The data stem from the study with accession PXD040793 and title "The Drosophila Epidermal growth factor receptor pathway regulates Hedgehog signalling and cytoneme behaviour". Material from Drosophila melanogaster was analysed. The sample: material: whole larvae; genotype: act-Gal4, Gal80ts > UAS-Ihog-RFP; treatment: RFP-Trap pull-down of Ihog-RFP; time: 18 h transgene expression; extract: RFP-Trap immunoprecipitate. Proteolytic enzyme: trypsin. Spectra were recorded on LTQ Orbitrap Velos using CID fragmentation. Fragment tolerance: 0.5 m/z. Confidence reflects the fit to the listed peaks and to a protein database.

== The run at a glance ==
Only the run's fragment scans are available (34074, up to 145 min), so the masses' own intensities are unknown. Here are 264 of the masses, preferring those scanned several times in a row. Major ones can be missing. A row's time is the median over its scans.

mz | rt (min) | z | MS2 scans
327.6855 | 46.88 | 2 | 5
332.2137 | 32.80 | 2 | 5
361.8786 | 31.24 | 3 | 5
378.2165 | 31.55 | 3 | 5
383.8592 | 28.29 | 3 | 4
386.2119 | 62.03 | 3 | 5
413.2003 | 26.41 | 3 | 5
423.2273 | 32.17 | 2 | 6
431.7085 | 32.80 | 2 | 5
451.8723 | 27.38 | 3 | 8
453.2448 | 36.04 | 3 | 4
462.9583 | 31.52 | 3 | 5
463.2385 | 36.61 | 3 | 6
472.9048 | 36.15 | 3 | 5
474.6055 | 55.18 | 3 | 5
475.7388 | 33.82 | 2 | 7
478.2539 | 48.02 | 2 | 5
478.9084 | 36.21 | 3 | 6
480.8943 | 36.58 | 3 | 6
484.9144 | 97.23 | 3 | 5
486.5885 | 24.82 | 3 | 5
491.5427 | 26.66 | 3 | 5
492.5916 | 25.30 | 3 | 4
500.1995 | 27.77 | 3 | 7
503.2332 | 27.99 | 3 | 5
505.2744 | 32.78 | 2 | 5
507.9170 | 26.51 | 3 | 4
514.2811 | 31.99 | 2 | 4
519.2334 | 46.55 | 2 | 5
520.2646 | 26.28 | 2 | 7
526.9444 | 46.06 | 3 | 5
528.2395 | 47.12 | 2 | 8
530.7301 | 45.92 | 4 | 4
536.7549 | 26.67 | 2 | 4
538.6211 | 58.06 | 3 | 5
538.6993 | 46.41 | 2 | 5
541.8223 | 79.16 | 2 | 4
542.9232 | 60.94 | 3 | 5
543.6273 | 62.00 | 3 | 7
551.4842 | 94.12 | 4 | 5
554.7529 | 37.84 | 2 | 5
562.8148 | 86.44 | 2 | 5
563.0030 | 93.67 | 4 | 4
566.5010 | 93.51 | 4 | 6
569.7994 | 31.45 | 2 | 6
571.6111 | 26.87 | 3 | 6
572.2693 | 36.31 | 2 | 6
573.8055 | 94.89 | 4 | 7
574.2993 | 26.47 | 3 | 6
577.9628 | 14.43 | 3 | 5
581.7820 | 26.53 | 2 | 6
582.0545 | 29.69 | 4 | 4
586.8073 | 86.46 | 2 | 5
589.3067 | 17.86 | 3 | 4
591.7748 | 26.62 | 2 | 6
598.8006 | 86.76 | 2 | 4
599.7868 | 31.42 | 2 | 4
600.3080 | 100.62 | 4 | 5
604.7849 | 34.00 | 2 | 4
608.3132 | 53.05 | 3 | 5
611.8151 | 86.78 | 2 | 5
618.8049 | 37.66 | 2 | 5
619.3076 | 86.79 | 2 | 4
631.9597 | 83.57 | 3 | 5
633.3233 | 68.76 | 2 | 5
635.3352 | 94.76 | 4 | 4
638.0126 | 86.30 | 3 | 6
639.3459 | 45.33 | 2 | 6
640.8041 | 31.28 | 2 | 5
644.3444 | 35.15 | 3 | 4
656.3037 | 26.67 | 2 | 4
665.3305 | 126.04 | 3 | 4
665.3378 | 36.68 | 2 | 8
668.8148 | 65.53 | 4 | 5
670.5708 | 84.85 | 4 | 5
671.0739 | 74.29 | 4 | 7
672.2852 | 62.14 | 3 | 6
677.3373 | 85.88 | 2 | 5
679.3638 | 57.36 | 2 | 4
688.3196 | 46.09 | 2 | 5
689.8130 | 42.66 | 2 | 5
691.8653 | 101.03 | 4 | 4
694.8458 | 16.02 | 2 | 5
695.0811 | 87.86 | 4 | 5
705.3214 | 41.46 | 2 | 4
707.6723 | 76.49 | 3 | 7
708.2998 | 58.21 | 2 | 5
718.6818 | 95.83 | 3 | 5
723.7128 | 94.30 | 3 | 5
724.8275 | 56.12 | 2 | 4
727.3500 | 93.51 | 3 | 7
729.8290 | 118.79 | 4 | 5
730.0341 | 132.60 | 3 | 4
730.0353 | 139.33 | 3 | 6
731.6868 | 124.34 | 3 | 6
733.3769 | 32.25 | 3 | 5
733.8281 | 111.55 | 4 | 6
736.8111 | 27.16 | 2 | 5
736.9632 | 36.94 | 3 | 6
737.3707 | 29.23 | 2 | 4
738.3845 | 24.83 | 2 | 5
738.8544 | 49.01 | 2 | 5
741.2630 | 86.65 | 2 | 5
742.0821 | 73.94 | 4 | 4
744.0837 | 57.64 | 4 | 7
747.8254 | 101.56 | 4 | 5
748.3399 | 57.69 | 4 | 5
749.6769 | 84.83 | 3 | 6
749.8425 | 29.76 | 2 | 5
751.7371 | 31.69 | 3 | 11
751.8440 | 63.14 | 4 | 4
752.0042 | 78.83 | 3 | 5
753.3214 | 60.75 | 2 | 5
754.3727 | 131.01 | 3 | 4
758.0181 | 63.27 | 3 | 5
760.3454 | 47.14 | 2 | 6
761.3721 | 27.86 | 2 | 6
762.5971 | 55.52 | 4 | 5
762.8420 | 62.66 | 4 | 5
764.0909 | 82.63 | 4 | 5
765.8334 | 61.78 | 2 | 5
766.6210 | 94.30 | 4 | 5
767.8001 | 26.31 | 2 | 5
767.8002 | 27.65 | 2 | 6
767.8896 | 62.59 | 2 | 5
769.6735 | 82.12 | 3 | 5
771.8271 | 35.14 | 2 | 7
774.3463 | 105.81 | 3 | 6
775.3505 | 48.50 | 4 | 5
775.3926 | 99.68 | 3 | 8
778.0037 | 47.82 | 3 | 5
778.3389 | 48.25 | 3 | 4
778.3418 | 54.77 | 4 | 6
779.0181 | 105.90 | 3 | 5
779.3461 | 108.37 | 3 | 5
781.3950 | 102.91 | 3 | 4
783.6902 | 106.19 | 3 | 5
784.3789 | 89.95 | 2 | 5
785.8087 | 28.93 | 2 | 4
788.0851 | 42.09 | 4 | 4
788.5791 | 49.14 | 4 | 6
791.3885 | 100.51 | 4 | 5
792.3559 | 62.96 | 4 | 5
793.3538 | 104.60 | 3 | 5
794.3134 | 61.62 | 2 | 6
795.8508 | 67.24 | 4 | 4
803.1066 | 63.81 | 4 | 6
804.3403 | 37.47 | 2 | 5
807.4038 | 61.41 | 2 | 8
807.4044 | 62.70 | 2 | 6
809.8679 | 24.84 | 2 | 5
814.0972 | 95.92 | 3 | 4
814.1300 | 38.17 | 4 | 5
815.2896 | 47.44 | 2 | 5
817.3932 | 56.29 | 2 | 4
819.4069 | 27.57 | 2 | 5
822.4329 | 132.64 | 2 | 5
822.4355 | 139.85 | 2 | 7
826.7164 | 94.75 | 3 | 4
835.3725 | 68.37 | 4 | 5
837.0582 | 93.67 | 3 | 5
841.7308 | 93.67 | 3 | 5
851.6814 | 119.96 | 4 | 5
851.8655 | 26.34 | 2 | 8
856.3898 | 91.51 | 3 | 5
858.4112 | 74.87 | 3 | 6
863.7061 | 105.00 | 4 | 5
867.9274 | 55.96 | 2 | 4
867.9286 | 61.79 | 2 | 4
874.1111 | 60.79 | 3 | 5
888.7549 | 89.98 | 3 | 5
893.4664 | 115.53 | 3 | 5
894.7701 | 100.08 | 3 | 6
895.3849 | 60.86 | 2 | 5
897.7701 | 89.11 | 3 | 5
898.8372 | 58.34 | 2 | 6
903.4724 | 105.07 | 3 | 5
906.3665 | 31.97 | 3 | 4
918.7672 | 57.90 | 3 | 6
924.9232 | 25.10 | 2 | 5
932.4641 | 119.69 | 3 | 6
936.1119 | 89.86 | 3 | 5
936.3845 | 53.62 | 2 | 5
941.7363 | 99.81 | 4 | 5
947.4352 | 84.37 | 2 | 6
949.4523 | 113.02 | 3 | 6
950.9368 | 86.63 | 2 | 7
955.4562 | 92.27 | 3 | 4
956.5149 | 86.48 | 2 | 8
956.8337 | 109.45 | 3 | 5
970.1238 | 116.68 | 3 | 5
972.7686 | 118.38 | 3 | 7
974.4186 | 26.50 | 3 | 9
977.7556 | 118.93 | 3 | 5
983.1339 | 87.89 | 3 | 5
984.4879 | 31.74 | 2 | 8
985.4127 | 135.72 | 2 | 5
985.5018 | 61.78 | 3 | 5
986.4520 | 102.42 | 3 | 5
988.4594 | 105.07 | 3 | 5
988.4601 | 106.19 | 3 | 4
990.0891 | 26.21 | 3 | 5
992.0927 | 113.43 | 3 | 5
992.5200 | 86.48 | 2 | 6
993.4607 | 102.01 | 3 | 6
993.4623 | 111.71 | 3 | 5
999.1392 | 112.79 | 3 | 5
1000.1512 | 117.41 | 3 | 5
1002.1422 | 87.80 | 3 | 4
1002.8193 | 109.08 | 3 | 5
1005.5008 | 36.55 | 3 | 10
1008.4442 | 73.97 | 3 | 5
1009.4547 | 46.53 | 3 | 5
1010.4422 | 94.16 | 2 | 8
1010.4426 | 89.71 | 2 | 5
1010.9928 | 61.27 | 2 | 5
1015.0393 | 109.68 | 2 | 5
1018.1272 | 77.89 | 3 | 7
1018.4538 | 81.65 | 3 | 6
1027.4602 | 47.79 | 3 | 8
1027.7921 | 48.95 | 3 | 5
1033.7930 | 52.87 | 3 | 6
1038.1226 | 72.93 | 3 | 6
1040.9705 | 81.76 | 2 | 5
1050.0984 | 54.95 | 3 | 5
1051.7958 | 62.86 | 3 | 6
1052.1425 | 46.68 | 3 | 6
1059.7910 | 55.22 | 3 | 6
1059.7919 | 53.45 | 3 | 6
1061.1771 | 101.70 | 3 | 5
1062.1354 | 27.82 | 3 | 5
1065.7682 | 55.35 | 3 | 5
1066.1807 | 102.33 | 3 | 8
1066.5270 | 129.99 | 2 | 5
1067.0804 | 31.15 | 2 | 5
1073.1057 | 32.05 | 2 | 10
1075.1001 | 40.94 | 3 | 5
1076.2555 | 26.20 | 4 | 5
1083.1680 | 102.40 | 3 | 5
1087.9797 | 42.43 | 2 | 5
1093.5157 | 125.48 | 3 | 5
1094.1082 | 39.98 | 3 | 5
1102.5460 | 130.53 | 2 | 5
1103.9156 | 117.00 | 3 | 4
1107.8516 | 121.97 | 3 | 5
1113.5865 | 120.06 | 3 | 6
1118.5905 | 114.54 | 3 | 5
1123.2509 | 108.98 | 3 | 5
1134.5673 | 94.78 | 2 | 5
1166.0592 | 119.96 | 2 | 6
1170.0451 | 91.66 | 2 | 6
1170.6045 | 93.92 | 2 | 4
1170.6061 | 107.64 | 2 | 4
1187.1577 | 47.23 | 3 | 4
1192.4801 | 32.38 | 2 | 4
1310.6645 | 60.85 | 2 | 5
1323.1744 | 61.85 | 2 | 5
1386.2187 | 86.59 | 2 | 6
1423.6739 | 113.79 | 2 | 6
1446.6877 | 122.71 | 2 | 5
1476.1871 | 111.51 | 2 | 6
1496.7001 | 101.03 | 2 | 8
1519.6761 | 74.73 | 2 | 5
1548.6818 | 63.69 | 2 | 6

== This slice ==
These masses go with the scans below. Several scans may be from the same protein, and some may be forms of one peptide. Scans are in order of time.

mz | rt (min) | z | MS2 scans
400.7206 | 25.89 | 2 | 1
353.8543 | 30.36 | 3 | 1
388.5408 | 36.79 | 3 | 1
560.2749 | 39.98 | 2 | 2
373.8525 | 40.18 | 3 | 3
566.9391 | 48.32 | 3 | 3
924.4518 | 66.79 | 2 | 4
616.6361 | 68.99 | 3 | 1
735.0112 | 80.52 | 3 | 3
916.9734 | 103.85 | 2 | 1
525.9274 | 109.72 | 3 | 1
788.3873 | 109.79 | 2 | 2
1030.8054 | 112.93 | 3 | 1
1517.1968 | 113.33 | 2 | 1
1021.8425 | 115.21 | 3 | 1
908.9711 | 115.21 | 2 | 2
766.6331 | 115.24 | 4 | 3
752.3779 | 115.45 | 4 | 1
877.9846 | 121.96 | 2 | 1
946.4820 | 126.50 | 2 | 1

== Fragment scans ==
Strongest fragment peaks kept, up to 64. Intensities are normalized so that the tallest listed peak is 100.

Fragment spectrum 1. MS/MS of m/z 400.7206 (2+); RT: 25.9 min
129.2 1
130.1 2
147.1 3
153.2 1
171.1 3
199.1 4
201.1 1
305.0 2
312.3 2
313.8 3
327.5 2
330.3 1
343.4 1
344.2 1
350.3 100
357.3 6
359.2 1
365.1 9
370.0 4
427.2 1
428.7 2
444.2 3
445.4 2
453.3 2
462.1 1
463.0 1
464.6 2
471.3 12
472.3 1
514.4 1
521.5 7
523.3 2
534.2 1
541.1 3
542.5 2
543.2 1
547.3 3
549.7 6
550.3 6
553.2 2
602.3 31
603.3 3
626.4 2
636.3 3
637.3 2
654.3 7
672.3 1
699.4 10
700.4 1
Top candidate: TPMNPIK
Probability correct: 99%
What each peak is: 350.3 -> y6++, 602.3 -> y5, 471.3 -> y4, 699.4 -> y6, 654.3 -> b6, 357.3 -> y3, 199.1 -> b2, 541.1 -> b5, 603.3 -> y5 isotope, 636.3 -> b6-H2O, 444.2 -> b4, 171.1 -> a2, 147.1 -> y1, 453.3 -> y4-H2O, 700.4 -> y6 isotope, 472.3 -> y4 isotope

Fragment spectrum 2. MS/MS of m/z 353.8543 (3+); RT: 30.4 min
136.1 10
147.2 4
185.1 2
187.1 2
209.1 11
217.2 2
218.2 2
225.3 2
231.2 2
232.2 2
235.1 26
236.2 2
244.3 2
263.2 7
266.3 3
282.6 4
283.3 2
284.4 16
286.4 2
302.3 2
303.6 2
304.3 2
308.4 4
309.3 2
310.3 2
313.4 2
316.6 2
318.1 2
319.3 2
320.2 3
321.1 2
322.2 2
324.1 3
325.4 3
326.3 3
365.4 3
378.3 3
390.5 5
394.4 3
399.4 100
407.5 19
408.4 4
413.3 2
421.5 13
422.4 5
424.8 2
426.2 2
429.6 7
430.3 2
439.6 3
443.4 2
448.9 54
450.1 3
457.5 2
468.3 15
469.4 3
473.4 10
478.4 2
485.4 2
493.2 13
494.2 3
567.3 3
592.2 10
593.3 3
Top candidate: YVDDVIAHK
Probability correct: 99%
What each peak is: 399.4 -> y7++, 448.9 -> y8++, 235.1 -> a2 or y4++, 284.4 -> y2 or y5++, 468.3 -> y4, 493.2 -> b4, 136.1 -> imm Y, 592.2 -> b5, 263.2 -> b2, 147.2 -> y1, 567.3 -> y5, 593.3 -> b5 isotope, 494.2 -> b4 isotope, 378.3 -> b3, 469.4 -> y4 isotope

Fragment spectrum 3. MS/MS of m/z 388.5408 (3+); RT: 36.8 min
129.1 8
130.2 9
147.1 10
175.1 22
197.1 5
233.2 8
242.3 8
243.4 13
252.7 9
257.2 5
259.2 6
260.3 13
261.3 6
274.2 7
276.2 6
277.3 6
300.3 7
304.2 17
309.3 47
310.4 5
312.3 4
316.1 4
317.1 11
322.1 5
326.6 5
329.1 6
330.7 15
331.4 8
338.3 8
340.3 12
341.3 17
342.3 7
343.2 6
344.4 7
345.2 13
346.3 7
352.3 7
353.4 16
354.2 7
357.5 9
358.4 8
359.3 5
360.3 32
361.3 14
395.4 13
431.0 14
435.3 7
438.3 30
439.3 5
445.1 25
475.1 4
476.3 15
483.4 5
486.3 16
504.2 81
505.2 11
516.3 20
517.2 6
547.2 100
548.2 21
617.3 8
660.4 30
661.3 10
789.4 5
Top candidate: KFEAALEAER
Probability correct: 99%
What each peak is: 547.2 -> b5, 504.2 -> y4, 309.3 -> y5++, 660.4 -> b6, 445.1 -> y8++, 175.1 -> y1, 548.2 -> b5 isotope, 304.2 -> y2, 486.3 -> y4-H2O or b9-H2O++, 330.7 -> b6++, 476.3 -> b4, 431.0 -> b8++, 395.4 -> b7++, 505.2 -> y4 isotope, 661.3 -> b6 isotope, 252.7 -> y4++, 617.3 -> y5, 274.2 -> b5++, 276.2 -> b2, 259.2 -> b2-NH3, 789.4 -> b7

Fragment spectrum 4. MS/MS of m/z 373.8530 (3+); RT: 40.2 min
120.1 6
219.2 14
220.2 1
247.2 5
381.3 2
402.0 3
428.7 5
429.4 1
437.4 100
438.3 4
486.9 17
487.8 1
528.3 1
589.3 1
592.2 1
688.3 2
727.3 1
Top candidate: FVANC[+57.0215]FPHK
Probability correct: 99%
What each peak is: 437.4 -> y7++, 486.9 -> y8++, 219.2 -> a2, 247.2 -> b2, 402.0 -> y6++, 381.3 -> y3, 688.3 -> y5, 528.3 -> y4, 592.2 -> b5

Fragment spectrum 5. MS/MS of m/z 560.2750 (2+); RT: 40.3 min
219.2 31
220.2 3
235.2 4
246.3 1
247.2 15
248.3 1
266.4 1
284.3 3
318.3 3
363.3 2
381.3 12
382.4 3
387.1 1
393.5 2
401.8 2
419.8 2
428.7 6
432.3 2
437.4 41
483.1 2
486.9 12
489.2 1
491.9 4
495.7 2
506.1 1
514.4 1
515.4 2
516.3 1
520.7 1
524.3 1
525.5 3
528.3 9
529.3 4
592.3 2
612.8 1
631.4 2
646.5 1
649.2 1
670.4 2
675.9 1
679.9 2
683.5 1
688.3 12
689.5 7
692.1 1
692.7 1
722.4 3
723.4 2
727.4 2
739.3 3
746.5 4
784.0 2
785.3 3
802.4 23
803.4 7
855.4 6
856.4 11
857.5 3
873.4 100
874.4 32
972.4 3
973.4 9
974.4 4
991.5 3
Same neutral mass as scan 4, at another charge and at about the same time. Recurring here: that scan's b2, b5, y3, y4, y5, y7++ and y8++.
Top candidate: FVANC[+57.0215]FPHK
Probability correct: 99%
What each peak is: 873.4 -> y7, 437.4 -> y7++, 874.4 -> y7 isotope, 219.2 -> a2, 802.4 -> y6, 247.2 -> b2, 381.3 -> y3, 688.3 -> y5, 486.9 -> y8++, 856.4 -> y7-NH3, 973.4 -> b8, 528.3 -> y4, 689.5 -> y5 isotope, 803.4 -> y6 isotope, 855.4 -> y7-H2O, 974.4 -> b8 isotope, 529.3 -> y4 isotope, 318.3 -> b3, 785.3 -> y6-NH3, 284.3 -> y2, 739.3 -> b6, 722.4 -> b6-NH3, 857.5 -> y7-NH3 isotope, 382.4 -> y3 isotope, 972.4 -> y8, 592.3 -> b5, 432.3 -> b4, 670.4 -> y5-H2O, 723.4 -> b6-NH3 isotope

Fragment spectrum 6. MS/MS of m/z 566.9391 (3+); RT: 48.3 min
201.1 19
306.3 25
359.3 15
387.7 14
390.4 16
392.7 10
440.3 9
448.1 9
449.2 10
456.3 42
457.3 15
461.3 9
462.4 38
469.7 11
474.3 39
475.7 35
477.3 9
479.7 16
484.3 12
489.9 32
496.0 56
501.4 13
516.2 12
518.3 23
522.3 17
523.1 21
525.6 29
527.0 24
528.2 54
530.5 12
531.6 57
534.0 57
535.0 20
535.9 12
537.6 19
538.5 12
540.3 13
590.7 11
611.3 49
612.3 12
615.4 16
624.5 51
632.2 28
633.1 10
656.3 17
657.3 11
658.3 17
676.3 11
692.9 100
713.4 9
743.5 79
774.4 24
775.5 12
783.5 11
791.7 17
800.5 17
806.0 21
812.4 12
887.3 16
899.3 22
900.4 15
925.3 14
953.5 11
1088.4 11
Top candidate: VNTHC[+57.0215]EALYHDIAR
Probability correct: 99%
What each peak is: 692.9 -> y11++, 743.5 -> y12++, 534.0 -> y13+++, 496.0 -> y12+++, 624.5 -> y10++, 611.3 -> y5, 474.3 -> y4, 462.4 -> y11+++, 774.4 -> y6, 800.5 -> y13++, 887.3 -> y7, 359.3 -> y3, 925.3 -> b8, 812.4 -> b7, 775.5 -> y6 isotope, 1088.4 -> b9

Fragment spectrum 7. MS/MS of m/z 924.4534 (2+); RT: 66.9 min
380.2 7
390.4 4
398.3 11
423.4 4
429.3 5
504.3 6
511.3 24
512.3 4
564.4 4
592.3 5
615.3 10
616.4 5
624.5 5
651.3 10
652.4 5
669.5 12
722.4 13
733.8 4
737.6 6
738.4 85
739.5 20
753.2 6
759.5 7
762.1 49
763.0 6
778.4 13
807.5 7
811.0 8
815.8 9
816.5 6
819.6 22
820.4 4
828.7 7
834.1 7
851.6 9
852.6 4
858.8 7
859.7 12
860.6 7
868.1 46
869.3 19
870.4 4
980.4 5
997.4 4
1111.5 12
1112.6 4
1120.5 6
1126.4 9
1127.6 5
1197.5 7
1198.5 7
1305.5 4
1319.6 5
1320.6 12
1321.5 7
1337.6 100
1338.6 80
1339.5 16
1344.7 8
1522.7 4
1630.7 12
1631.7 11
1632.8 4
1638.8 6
Top candidate: IPDGKPENQFAFNGDAK
Probability correct: 99%
What each peak is: 1337.6 -> y12, 1338.6 -> y12 isotope, 762.1 -> y14++, 868.1 -> y16++, 511.3 -> b5, 819.6 -> y15++, 722.4 -> y7, 669.5 -> y12++, 1630.7 -> b15, 1111.5 -> y10, 1320.6 -> y12-NH3, 1631.7 -> b15 isotope, 651.3 -> y6, 851.6 -> b16++ or b8, 1126.4 -> b10, 815.8 -> b15++, 1344.7 -> b12, 1197.5 -> b11, 1198.5 -> b11 isotope, 1321.5 -> y12-NH3 isotope, 504.3 -> y5, 1319.6 -> y12-H2O, 1127.6 -> b10 isotope, 980.4 -> y9-NH3, 652.4 -> y6 isotope, 390.4 -> y4, 512.3 -> b5 isotope, 1522.7 -> y14, 1112.6 -> y10 isotope, 997.4 -> y9

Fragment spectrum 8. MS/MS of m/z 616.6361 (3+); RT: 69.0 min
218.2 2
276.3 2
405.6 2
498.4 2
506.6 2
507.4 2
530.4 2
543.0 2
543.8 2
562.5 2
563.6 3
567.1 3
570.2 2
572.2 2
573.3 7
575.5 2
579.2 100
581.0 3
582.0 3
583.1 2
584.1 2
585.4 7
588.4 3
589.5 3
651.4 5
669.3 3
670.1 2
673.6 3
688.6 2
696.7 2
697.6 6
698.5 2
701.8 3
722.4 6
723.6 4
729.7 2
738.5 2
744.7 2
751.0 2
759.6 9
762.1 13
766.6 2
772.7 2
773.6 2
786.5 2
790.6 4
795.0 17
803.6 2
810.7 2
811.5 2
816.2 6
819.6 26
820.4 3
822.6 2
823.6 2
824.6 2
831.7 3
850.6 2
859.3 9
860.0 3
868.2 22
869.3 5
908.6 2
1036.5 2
Same neutral mass as scan 7, at another charge, but 2 min later. The peaks in common include scan 7's b15++, y6, y7, y12++, y14++, y15++ and y16++.
Top candidate: IPDGKPENQFAFNGDAK
Probability correct: 99%
What each peak is: 579.2 -> y16+++, 819.6 -> y15++, 868.2 -> y16++, 762.1 -> y14++, 859.3 -> y16-H2O++ or y16-NH3++, 722.4 -> y7, 816.2 -> b15++, 651.4 -> y6, 669.3 -> y12++

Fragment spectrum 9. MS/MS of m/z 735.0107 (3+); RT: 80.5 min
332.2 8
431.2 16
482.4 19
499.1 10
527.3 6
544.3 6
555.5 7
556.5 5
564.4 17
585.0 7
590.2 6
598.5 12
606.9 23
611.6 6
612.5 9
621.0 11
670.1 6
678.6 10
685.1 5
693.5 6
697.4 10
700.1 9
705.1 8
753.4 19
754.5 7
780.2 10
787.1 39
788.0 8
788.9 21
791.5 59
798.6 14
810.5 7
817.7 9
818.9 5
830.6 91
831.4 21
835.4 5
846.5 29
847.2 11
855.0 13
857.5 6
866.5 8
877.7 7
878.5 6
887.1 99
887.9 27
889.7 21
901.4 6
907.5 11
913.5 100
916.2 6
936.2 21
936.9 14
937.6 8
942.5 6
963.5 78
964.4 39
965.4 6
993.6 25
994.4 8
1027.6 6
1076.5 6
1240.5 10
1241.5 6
Top candidate: C[+57.0215]GNVISPM[+15.9949]HDIPLYANEEK
Probability correct: 99%
What each peak is: 887.1 -> y15++, 830.6 -> y14++, 963.5 -> y8, 787.1 -> y13++, 993.6 -> y17++, 482.4 -> y8++, 753.4 -> y6, 564.4 -> b10++, 431.2 -> b4, 798.6 -> b14-H2O++, 936.9 -> y16++, 621.0 -> b11++, 1240.5 -> b11, 866.5 -> y7, 332.2 -> b3, 754.5 -> y6 isotope, 1241.5 -> b11 isotope, 590.2 -> y5, 544.3 -> b5, 527.3 -> b5-NH3, 1076.5 -> y9, 857.5 -> b8-H2O

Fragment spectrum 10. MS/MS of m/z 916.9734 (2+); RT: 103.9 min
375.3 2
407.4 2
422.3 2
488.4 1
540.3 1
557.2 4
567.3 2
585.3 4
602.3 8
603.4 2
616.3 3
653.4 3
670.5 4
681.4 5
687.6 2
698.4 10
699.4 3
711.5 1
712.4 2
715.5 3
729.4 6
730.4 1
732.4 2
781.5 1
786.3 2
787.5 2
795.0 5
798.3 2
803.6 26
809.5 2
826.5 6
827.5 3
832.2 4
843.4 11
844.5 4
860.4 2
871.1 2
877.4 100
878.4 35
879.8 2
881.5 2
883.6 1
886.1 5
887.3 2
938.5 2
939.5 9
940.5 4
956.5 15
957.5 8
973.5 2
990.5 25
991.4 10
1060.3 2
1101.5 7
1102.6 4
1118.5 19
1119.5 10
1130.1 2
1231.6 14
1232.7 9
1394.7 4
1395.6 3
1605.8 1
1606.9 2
Top candidate: FPDATETDLQELVAKR
Probability correct: 70%
What each peak is: 877.4 -> b8, 878.4 -> b8 isotope, 990.5 -> b9, 1118.5 -> b10, 956.5 -> y8, 843.4 -> y7, 698.4 -> y6-NH3, 991.4 -> b9 isotope, 1119.5 -> b10 isotope, 939.5 -> y8-NH3, 957.5 -> y8 isotope, 1101.5 -> b10-NH3, 826.5 -> y7-NH3, 795.0 -> y14++, 1102.6 -> b10-NH3 isotope, 844.5 -> y7 isotope, 940.5 -> y8-NH3 isotope, 699.4 -> y6-NH3 isotope, 827.5 -> y7-NH3 isotope, 715.5 -> y6

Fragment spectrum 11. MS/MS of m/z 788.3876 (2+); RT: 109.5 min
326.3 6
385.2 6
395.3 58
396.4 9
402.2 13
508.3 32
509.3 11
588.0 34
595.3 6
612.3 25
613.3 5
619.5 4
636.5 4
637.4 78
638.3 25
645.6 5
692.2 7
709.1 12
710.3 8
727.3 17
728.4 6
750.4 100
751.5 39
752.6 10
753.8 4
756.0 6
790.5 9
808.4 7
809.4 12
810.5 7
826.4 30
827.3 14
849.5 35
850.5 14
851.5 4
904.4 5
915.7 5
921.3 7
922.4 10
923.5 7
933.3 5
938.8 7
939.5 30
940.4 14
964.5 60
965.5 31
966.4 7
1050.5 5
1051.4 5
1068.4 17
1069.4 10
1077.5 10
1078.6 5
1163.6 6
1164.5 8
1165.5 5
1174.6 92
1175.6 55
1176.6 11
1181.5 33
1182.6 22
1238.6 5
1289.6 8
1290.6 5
Top candidate: GDNDPIDVIEIGYR
Probability correct: 99%
What each peak is: 750.4 -> y6, 1174.6 -> y10, 637.4 -> y5, 964.5 -> y8, 395.3 -> y3, 1175.6 -> y10 isotope, 751.5 -> y6 isotope, 849.5 -> y7, 588.0 -> y10++, 1181.5 -> b11, 508.3 -> y4, 965.5 -> y8 isotope, 939.5 -> b9, 826.4 -> b8, 612.3 -> b6, 638.3 -> y5 isotope, 1182.6 -> b11 isotope, 727.3 -> b7, 1068.4 -> b10, 850.5 -> y7 isotope, 827.3 -> b8 isotope, 940.4 -> b9 isotope, 402.2 -> b4, 809.4 -> b8-NH3, 509.3 -> y4 isotope, 1077.5 -> y9, 922.4 -> b9-NH3, 1069.4 -> b10 isotope, 396.4 -> y3 isotope, 1164.5 -> b11-NH3, 1289.6 -> y11, 923.5 -> b9-NH3 isotope, 921.3 -> b9-H2O, 810.5 -> b8-NH3 isotope, 808.4 -> b8-H2O, 1163.6 -> b11-H2O, 385.2 -> b4-NH3, 595.3 -> b6-NH3, 728.4 -> b7 isotope, 1238.6 -> b12, 1078.6 -> y9 isotope, 613.3 -> b6 isotope, 1165.5 -> b11-NH3 isotope, 1050.5 -> b10-H2O, 645.6 -> y11++, 1290.6 -> y11 isotope

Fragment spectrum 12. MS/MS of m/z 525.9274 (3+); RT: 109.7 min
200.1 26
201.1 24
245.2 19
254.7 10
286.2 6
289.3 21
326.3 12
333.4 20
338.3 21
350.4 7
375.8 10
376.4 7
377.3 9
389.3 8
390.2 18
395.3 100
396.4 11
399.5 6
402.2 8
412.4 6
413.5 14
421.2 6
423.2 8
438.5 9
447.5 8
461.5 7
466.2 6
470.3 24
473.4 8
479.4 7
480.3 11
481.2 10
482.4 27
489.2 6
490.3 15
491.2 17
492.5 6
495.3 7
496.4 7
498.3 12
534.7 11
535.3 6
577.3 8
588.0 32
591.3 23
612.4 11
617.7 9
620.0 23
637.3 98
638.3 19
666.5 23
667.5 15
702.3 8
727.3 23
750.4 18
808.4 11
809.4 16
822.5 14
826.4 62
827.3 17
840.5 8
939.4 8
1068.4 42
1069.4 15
Same neutral mass as scan 11, in a different charge state and at about the same time. The peaks in common include scan 11's b7, b8, b9, b10, y3, y5, y6 and y10++.
Top candidate: GDNDPIDVIEIGYR
Probability correct: 99%
What each peak is: 395.3 -> y3, 637.3 -> y5, 826.4 -> b8, 1068.4 -> b10, 588.0 -> y10++, 470.3 -> b9++, 727.3 -> b7, 591.3 -> b11++, 620.0 -> b12++, 338.3 -> y2, 638.3 -> y5 isotope, 750.4 -> y6, 827.3 -> b8 isotope, 1069.4 -> b10 isotope, 490.3 -> y4-H2O, 808.4 -> b8-H2O, 612.4 -> b6, 534.7 -> b10++, 396.4 -> y3 isotope, 375.8 -> y6++, 254.7 -> y4++, 702.3 -> y12++, 939.4 -> b9, 402.2 -> b4

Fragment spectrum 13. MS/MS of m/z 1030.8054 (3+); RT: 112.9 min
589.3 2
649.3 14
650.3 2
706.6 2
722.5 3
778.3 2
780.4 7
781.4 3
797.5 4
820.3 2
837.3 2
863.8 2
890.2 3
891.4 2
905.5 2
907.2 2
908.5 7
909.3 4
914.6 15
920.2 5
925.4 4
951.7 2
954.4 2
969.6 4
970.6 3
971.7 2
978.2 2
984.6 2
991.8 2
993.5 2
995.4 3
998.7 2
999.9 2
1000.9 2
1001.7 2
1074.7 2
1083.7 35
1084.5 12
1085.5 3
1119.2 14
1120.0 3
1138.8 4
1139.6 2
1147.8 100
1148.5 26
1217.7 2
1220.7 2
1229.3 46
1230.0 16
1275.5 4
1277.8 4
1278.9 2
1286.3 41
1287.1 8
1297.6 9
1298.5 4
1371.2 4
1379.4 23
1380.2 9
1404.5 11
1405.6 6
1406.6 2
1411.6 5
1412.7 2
Top candidate: GYIWNYGALPQTWENPDH[+57.0215]IEPSTGC[+57.0215]K
Probability correct: 75%
Next best: GYIWNYGALPQTWENPD[+57.0215]HIEPSTGC[+57.0215]K (prob. 15%)
The fragments leave the site open.
What each peak is (best match): 1147.8 -> y20++, 1229.3 -> y21++, 1286.3 -> y22++, 1083.7 -> y18++, 1379.4 -> y23++, 914.6 -> y15++, 1119.2 -> y19++, 649.3 -> y6, 1297.6 -> y11, 780.4 -> b6-NH3, 908.5 -> b8-NH3, 1411.6 -> y12, 797.5 -> b6, 925.4 -> b8, 1298.5 -> y11 isotope, 909.3 -> b8-NH3 isotope, 781.4 -> b6-NH3 isotope, 650.3 -> y6 isotope, 778.3 -> y7, 1412.7 -> y12 isotope

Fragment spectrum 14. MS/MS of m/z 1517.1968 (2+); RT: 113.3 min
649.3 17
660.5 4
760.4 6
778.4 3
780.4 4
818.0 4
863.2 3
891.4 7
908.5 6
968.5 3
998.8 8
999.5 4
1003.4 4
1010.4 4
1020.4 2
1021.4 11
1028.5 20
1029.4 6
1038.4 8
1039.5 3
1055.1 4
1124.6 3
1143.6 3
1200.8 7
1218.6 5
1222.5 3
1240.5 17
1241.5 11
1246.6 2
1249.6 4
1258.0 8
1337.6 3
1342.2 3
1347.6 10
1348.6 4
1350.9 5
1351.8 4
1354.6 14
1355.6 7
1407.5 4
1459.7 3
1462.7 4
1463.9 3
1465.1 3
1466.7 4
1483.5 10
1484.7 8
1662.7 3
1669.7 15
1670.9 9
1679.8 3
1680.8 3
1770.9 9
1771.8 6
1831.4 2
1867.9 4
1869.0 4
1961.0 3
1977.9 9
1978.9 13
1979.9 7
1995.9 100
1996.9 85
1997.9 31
Top candidate: GYIWNYGALPQTWENPDHIEPSTGC[+57.0215]K
Probability correct: 99%
What each peak is: 1995.9 -> y17, 1996.9 -> y17 isotope, 1028.5 -> y9, 1240.5 -> y11, 649.3 -> y6, 1669.7 -> y14, 1354.6 -> y12, 1978.9 -> y17-NH3, 1021.4 -> b9-NH3, 1241.5 -> y11 isotope, 1483.5 -> y13, 1347.6 -> b12-NH3, 1770.9 -> y15, 1670.9 -> y14 isotope, 1977.9 -> y17-H2O or a17, 1038.4 -> b9, 1258.0 -> y22++, 1484.7 -> y13 isotope, 1979.9 -> y17-NH3 isotope, 891.4 -> y8, 1355.6 -> y12 isotope, 1029.4 -> y9 isotope, 1771.8 -> y15 isotope, 908.5 -> b8-NH3, 760.4 -> y7-H2O, 780.4 -> b6-NH3, 1348.6 -> b12-NH3 isotope, 1055.1 -> y18++, 1039.5 -> b9 isotope, 1337.6 -> y12-NH3, 778.4 -> y7, 1662.7 -> b14-NH3, 1680.8 -> b14 isotope, 1222.5 -> y11-H2O, 1143.6 -> y10, 1679.8 -> b14, 1020.4 -> b9-H2O, 1246.6 -> b11-NH3

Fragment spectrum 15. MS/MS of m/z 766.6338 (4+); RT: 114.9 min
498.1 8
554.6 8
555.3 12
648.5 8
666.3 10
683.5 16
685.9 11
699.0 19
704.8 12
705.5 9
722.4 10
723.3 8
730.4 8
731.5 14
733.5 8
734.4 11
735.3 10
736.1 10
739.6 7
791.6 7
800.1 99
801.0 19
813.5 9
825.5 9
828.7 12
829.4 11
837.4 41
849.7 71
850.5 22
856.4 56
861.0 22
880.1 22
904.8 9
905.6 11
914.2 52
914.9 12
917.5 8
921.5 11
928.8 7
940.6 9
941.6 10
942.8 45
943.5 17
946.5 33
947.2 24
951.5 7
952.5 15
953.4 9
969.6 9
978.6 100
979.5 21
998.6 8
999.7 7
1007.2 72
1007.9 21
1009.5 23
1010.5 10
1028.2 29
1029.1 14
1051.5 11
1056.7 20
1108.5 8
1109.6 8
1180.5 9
Top candidate: ILAE[+57.0215]APDGGQVEEVSDTVDTWHFIHLK
Probability correct: 20%
Next best: ILAEAPD[+57.0215]GGQVEEVSDTVDTWHFIHLK (prob. 5%)
The fragments leave the site open.
What each peak is (best match): 978.6 -> y16++, 800.1 -> y13++, 849.7 -> y14++, 914.2 -> y15++, 837.4 -> y22+++, 946.5 -> y25+++, 1028.2 -> y17++, 1009.5 -> b10, 699.0 -> y11++, 555.3 -> b5, 1010.5 -> b10 isotope, 648.5 -> y10++, 733.5 -> b14++, 1108.5 -> b11

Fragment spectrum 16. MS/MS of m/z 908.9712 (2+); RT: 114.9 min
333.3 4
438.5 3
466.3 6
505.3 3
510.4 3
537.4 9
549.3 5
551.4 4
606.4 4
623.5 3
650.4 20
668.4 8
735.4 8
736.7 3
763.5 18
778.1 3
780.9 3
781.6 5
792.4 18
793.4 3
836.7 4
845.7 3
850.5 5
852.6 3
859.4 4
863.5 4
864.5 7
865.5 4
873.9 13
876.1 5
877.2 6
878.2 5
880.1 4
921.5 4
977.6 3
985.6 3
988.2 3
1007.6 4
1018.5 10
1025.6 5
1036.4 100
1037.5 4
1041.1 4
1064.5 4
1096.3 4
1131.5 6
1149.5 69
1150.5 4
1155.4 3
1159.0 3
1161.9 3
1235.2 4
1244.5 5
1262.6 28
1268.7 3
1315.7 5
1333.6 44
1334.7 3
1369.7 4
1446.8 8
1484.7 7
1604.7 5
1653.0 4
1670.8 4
Top candidate: VLGTIALIDEGE[+57.0215]TDWK
Probability correct: 70%
What each peak is: 1036.4 -> y8, 1149.5 -> y9, 1333.6 -> y11, 1262.6 -> y10, 650.4 -> b7-H2O, 763.5 -> b8-H2O, 792.4 -> y6, 1018.5 -> y8-H2O, 537.4 -> b6-H2O, 1446.8 -> y12, 735.4 -> y5, 668.4 -> b7, 1484.7 -> b14, 466.3 -> b5-H2O, 1131.5 -> y9-H2O, 1315.7 -> y11-H2O, 781.6 -> b8, 1244.5 -> y10-H2O, 1604.7 -> y14, 549.3 -> y4, 1025.6 -> b10, 1670.8 -> b15, 1037.5 -> y8 isotope, 1007.6 -> b10-H2O, 1653.0 -> b15-H2O, 859.4 -> y15++, 921.5 -> y7, 333.3 -> y2, 1369.7 -> b13, 1150.5 -> y9 isotope, 1268.7 -> b12, 793.4 -> y6 isotope, 1334.7 -> y11 isotope

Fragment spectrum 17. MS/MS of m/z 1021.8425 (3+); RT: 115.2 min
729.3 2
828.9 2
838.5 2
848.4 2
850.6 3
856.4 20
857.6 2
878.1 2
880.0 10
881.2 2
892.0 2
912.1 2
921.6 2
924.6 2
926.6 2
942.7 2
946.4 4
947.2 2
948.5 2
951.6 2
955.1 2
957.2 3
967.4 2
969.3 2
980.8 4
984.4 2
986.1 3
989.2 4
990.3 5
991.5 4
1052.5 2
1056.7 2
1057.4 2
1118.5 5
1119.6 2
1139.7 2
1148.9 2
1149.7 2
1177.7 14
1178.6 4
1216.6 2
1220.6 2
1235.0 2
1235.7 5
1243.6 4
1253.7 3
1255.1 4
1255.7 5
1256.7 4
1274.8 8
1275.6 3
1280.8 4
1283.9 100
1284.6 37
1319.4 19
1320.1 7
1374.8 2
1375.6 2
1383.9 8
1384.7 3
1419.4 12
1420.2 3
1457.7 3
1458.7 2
Top candidate: ILAEAPDGGQVEEVSDTVD[+57.0215]TWHFIHLK
Probability correct: 30%
Next best: ILAEAPDGGQVEEVSDTVDTWHFIH[+57.0215]LK (prob. 15%); ILAEAPDGGQVEEVSDTVDTWH[+57.0215]FIHLK (prob. 15%); ILAEAPDGGQVEEVSD[+57.0215]TVDTWHFIHLK (prob. 5%)
The fragments leave the site open.
What each peak is (best match): 1283.9 -> y22++, 856.4 -> b17++ or y22+++, 1319.4 -> y23++, 1177.7 -> y20++, 1419.4 -> y25++, 880.0 -> y23+++, 1253.7 -> y9, 1056.7 -> y17++

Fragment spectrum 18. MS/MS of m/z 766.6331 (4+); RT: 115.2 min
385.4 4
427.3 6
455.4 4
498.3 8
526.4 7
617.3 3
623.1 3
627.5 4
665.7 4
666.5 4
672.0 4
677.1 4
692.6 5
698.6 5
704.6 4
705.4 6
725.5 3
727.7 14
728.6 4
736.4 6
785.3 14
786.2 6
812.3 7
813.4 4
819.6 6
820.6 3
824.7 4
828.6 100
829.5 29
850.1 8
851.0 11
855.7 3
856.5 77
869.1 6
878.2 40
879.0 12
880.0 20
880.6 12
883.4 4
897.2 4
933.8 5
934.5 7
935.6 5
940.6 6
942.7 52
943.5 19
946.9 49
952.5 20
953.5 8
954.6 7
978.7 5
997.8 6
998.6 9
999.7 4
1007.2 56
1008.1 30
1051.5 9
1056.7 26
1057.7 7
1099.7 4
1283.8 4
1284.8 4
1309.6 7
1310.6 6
Top candidate: ILAEAPDGGQVEEVSDTVD[+57.0215]TWHFIHLK
Probability correct: 25%
Next best: ILAEAPDGGQVEEVSDTVDTWHFIH[+57.0215]LK (prob. 20%); ILAEAPDGGQVEEVSDTVDTWH[+57.0215]FIHLK (prob. 20%)
The fragments leave the site open.
What each peak is (best match): 828.6 -> y13++, 856.5 -> b17++, 1007.2 -> y16++, 942.7 -> y15++, 946.9 -> y25+++, 878.2 -> y14++, 1056.7 -> y17++, 880.0 -> y23+++, 952.5 -> b10, 727.7 -> y11++, 785.3 -> y12++ or y20+++, 1051.5 -> b11, 498.3 -> b5, 953.5 -> b10 isotope, 1309.6 -> b13, 1310.6 -> b13 isotope, 427.3 -> b4, 1283.8 -> y22++

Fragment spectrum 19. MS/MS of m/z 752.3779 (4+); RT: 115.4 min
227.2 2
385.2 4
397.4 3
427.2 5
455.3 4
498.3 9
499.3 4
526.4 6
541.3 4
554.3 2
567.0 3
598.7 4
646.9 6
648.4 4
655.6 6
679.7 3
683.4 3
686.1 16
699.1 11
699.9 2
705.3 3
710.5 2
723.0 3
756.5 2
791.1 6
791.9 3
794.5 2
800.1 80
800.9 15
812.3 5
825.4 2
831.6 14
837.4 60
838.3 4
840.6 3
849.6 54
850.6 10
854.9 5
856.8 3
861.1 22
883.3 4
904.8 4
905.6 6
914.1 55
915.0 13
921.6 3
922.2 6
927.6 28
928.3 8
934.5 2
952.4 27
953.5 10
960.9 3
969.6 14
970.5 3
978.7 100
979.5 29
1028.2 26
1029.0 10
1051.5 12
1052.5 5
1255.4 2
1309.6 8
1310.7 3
Top candidate: ILAEAPDGGQVEEVSDTVDTWHFIHLK
Probability correct: 99%
What each peak is: 978.7 -> y16++, 800.1 -> y13++, 837.4 -> y22+++, 914.1 -> y15++, 849.6 -> y14++, 927.6 -> y25+++, 952.4 -> b10, 1028.2 -> y17++, 861.1 -> y23+++, 686.1 -> y17+++, 969.6 -> y16-H2O++, 1051.5 -> b11, 699.1 -> y11++, 953.5 -> b10 isotope, 498.3 -> b5, 1309.6 -> b13, 427.2 -> b4, 1052.5 -> b11 isotope, 648.4 -> y10++, 541.3 -> y8++, 499.3 -> b5 isotope, 397.4 -> y3, 1310.7 -> b13 isotope, 227.2 -> b2, 794.5 -> y6, 710.5 -> b7, 756.5 -> y12++, 934.5 -> b10-H2O

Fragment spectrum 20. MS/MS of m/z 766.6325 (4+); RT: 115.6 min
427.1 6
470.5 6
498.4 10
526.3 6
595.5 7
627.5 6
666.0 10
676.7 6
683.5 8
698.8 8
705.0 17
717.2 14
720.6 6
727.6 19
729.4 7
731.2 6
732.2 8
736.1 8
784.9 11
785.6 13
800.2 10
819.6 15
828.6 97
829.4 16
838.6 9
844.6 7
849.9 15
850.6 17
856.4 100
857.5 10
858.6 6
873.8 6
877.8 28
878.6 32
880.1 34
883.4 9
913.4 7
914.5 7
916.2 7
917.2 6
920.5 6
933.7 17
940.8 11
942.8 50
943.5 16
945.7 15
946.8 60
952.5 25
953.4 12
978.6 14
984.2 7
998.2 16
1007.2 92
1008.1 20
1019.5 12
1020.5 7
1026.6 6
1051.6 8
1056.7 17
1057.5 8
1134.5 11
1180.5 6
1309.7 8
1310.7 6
Top candidate: ILAEAPDGGQVEEVSDTVDTWHFIH[+57.0215]LK
Probability correct: 30%
Next best: ILAEAPDGGQVEEVSDTVDTWH[+57.0215]FIHLK (prob. 30%); ILAEAPDGGQVEEVSDTVD[+57.0215]TWHFIHLK (prob. 10%)
The fragments leave the site open.
What each peak is (best match): 856.4 -> b17++ or y22+++, 828.6 -> y13++, 1007.2 -> y16++, 946.8 -> y25+++, 942.8 -> y15++, 880.1 -> y23+++, 877.8 -> y14++, 952.5 -> b10, 727.6 -> y11++, 1056.7 -> y17++, 705.0 -> b14++ or y17+++, 998.2 -> y16-H2O++, 819.6 -> y13-H2O++, 1019.5 -> y7-H2O, 953.4 -> b10 isotope, 784.9 -> y12++, 498.4 -> b5, 1051.6 -> b11, 1309.7 -> b13, 595.5 -> b6, 627.5 -> y9++, 1310.7 -> b13 isotope, 1180.5 -> b12, 427.1 -> b4

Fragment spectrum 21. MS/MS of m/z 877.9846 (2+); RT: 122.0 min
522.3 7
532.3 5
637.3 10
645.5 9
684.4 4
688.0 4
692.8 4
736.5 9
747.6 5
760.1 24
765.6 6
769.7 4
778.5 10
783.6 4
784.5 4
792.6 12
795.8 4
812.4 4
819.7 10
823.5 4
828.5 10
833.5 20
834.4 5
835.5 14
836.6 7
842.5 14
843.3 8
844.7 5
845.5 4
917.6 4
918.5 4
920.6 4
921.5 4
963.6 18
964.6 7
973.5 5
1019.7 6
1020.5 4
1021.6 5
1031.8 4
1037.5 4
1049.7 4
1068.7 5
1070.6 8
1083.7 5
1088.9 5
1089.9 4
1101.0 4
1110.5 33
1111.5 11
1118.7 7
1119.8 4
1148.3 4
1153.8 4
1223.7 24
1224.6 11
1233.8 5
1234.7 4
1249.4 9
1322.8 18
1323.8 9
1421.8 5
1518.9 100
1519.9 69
Top candidate: VHPVVLFQVVDAFER
Probability correct: 99%
What each peak is: 1518.9 -> y13, 1519.9 -> y13 isotope, 1110.5 -> y9, 760.1 -> y13++, 1223.7 -> y10, 963.6 -> y8, 1322.8 -> y11, 835.5 -> y7, 792.6 -> b7, 1224.6 -> y10 isotope, 1111.5 -> y9 isotope, 819.7 -> y14-H2O++, 828.5 -> y14++, 637.3 -> y5, 1323.8 -> y11 isotope, 736.5 -> y6, 645.5 -> b6, 1118.7 -> b10, 522.3 -> y4, 964.6 -> y8 isotope, 836.6 -> y7 isotope, 1019.7 -> b9, 532.3 -> b5, 1233.8 -> b11, 1421.8 -> y12, 920.6 -> b8, 1020.5 -> b9 isotope, 1234.7 -> b11 isotope, 1119.8 -> b10 isotope

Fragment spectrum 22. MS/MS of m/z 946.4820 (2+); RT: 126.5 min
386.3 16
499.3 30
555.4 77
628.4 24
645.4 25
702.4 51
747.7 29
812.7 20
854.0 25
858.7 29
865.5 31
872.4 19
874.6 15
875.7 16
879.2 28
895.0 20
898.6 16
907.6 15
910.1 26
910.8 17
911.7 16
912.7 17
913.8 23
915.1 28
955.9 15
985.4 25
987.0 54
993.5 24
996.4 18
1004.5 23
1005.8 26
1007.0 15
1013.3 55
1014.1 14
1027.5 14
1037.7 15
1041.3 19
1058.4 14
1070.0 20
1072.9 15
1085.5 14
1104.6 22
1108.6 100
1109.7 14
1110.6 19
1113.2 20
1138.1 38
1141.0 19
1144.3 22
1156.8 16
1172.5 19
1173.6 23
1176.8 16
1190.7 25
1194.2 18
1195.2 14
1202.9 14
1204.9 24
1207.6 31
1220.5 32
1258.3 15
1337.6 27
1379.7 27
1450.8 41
Top candidate: VNDIAD[+57.0215]VDQYFPGLLR
Probability correct: 70%
What each peak is: 1108.6 -> y9, 555.4 -> y5, 702.4 -> y6, 1450.8 -> y12, 1207.6 -> y10, 865.5 -> y7, 1379.7 -> y11, 1337.6 -> b11, 1190.7 -> y10-NH3 or b10, 993.5 -> y8, 1173.6 -> b10-NH3, 1172.5 -> b10-H2O, 1109.7 -> y9 isotope, 1027.5 -> b9

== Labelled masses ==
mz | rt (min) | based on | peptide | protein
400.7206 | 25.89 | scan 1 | TPMNPIK | Nurf-38
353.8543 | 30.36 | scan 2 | YVDDVIAHK | eIF3f1
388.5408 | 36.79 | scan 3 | KFEAALEAER | eIF3a
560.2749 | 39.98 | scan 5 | FVANC[+57.0215]FPHK | Nurf-38
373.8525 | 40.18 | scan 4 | FVANC[+57.0215]FPHK | Nurf-38
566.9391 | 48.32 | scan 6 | VNTHC[+57.0215]EALYHDIAR | eIF3a
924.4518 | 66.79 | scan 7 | IPDGKPENQFAFNGDAK | Nurf-38
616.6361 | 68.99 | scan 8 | IPDGKPENQFAFNGDAK | Nurf-38
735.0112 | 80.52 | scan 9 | C[+57.0215]GNVISPM[+15.9949]HDIPLYANEEK | Nurf-38
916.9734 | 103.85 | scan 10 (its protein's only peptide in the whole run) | FPDATETDLQELVAKR (uncertain) | GC of Bos taurus, a contaminant, if the peptide is right (rests on one peptide)
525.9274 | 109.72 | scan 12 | GDNDPIDVIEIGYR | Nurf-38
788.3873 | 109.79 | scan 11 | GDNDPIDVIEIGYR | Nurf-38
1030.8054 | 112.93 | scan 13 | GYIWNYGALPQTWENPDH[+57.0215]IEPSTGC[+57.0215]K (site uncertain) | Nurf-38
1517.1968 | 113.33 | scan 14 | GYIWNYGALPQTWENPDHIEPSTGC[+57.0215]K | Nurf-38
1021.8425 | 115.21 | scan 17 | ILAEAPDGGQVEEVSDTVD[+57.0215]TWHFIHLK (only a guess) | Nurf-38, if the peptide is right
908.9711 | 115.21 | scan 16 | VLGTIALIDEGE[+57.0215]TDWK (uncertain) | Nurf-38, if the peptide is right
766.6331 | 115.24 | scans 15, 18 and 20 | ILAEAPDGGQVEEVSDTVDTWHFIH[+57.0215]LK (only a guess) | Nurf-38, if the peptide is right
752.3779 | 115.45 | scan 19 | ILAEAPDGGQVEEVSDTVDTWHFIHLK | Nurf-38
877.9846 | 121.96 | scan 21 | VHPVVLFQVVDAFER | eIF3f1
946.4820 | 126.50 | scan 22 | VNDIAD[+57.0215]VDQYFPGLLR (uncertain) | Nurf-38, if the peptide is right

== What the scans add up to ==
- Scans 1, 4, 5, 7, 8, 9, 11, 12, 13, 14 and 19: 7 peptides of Inorganic pyrophosphatase (Nurf-38, O77460). These scans cover residues 73-91, 114-120, 130-178, 245-261 and 312-338 of its 338 residues. Scans 15, 16, 17, 18, 20 and 22 may belong here too.
- Scans 2 and 21: 2 peptides of Eukaryotic translation initiation factor 3 subunit F-1 (eIF3f1, Q9VN50). These scans cover residues 10-24 and 209-217 of its 280 residues.
- Scans 3 and 6: 2 peptides of Eukaryotic translation initiation factor 3 subunit A (eIF3a, Q9VN25). These scans cover residues 170-183 and 781-790 of its 1140 residues.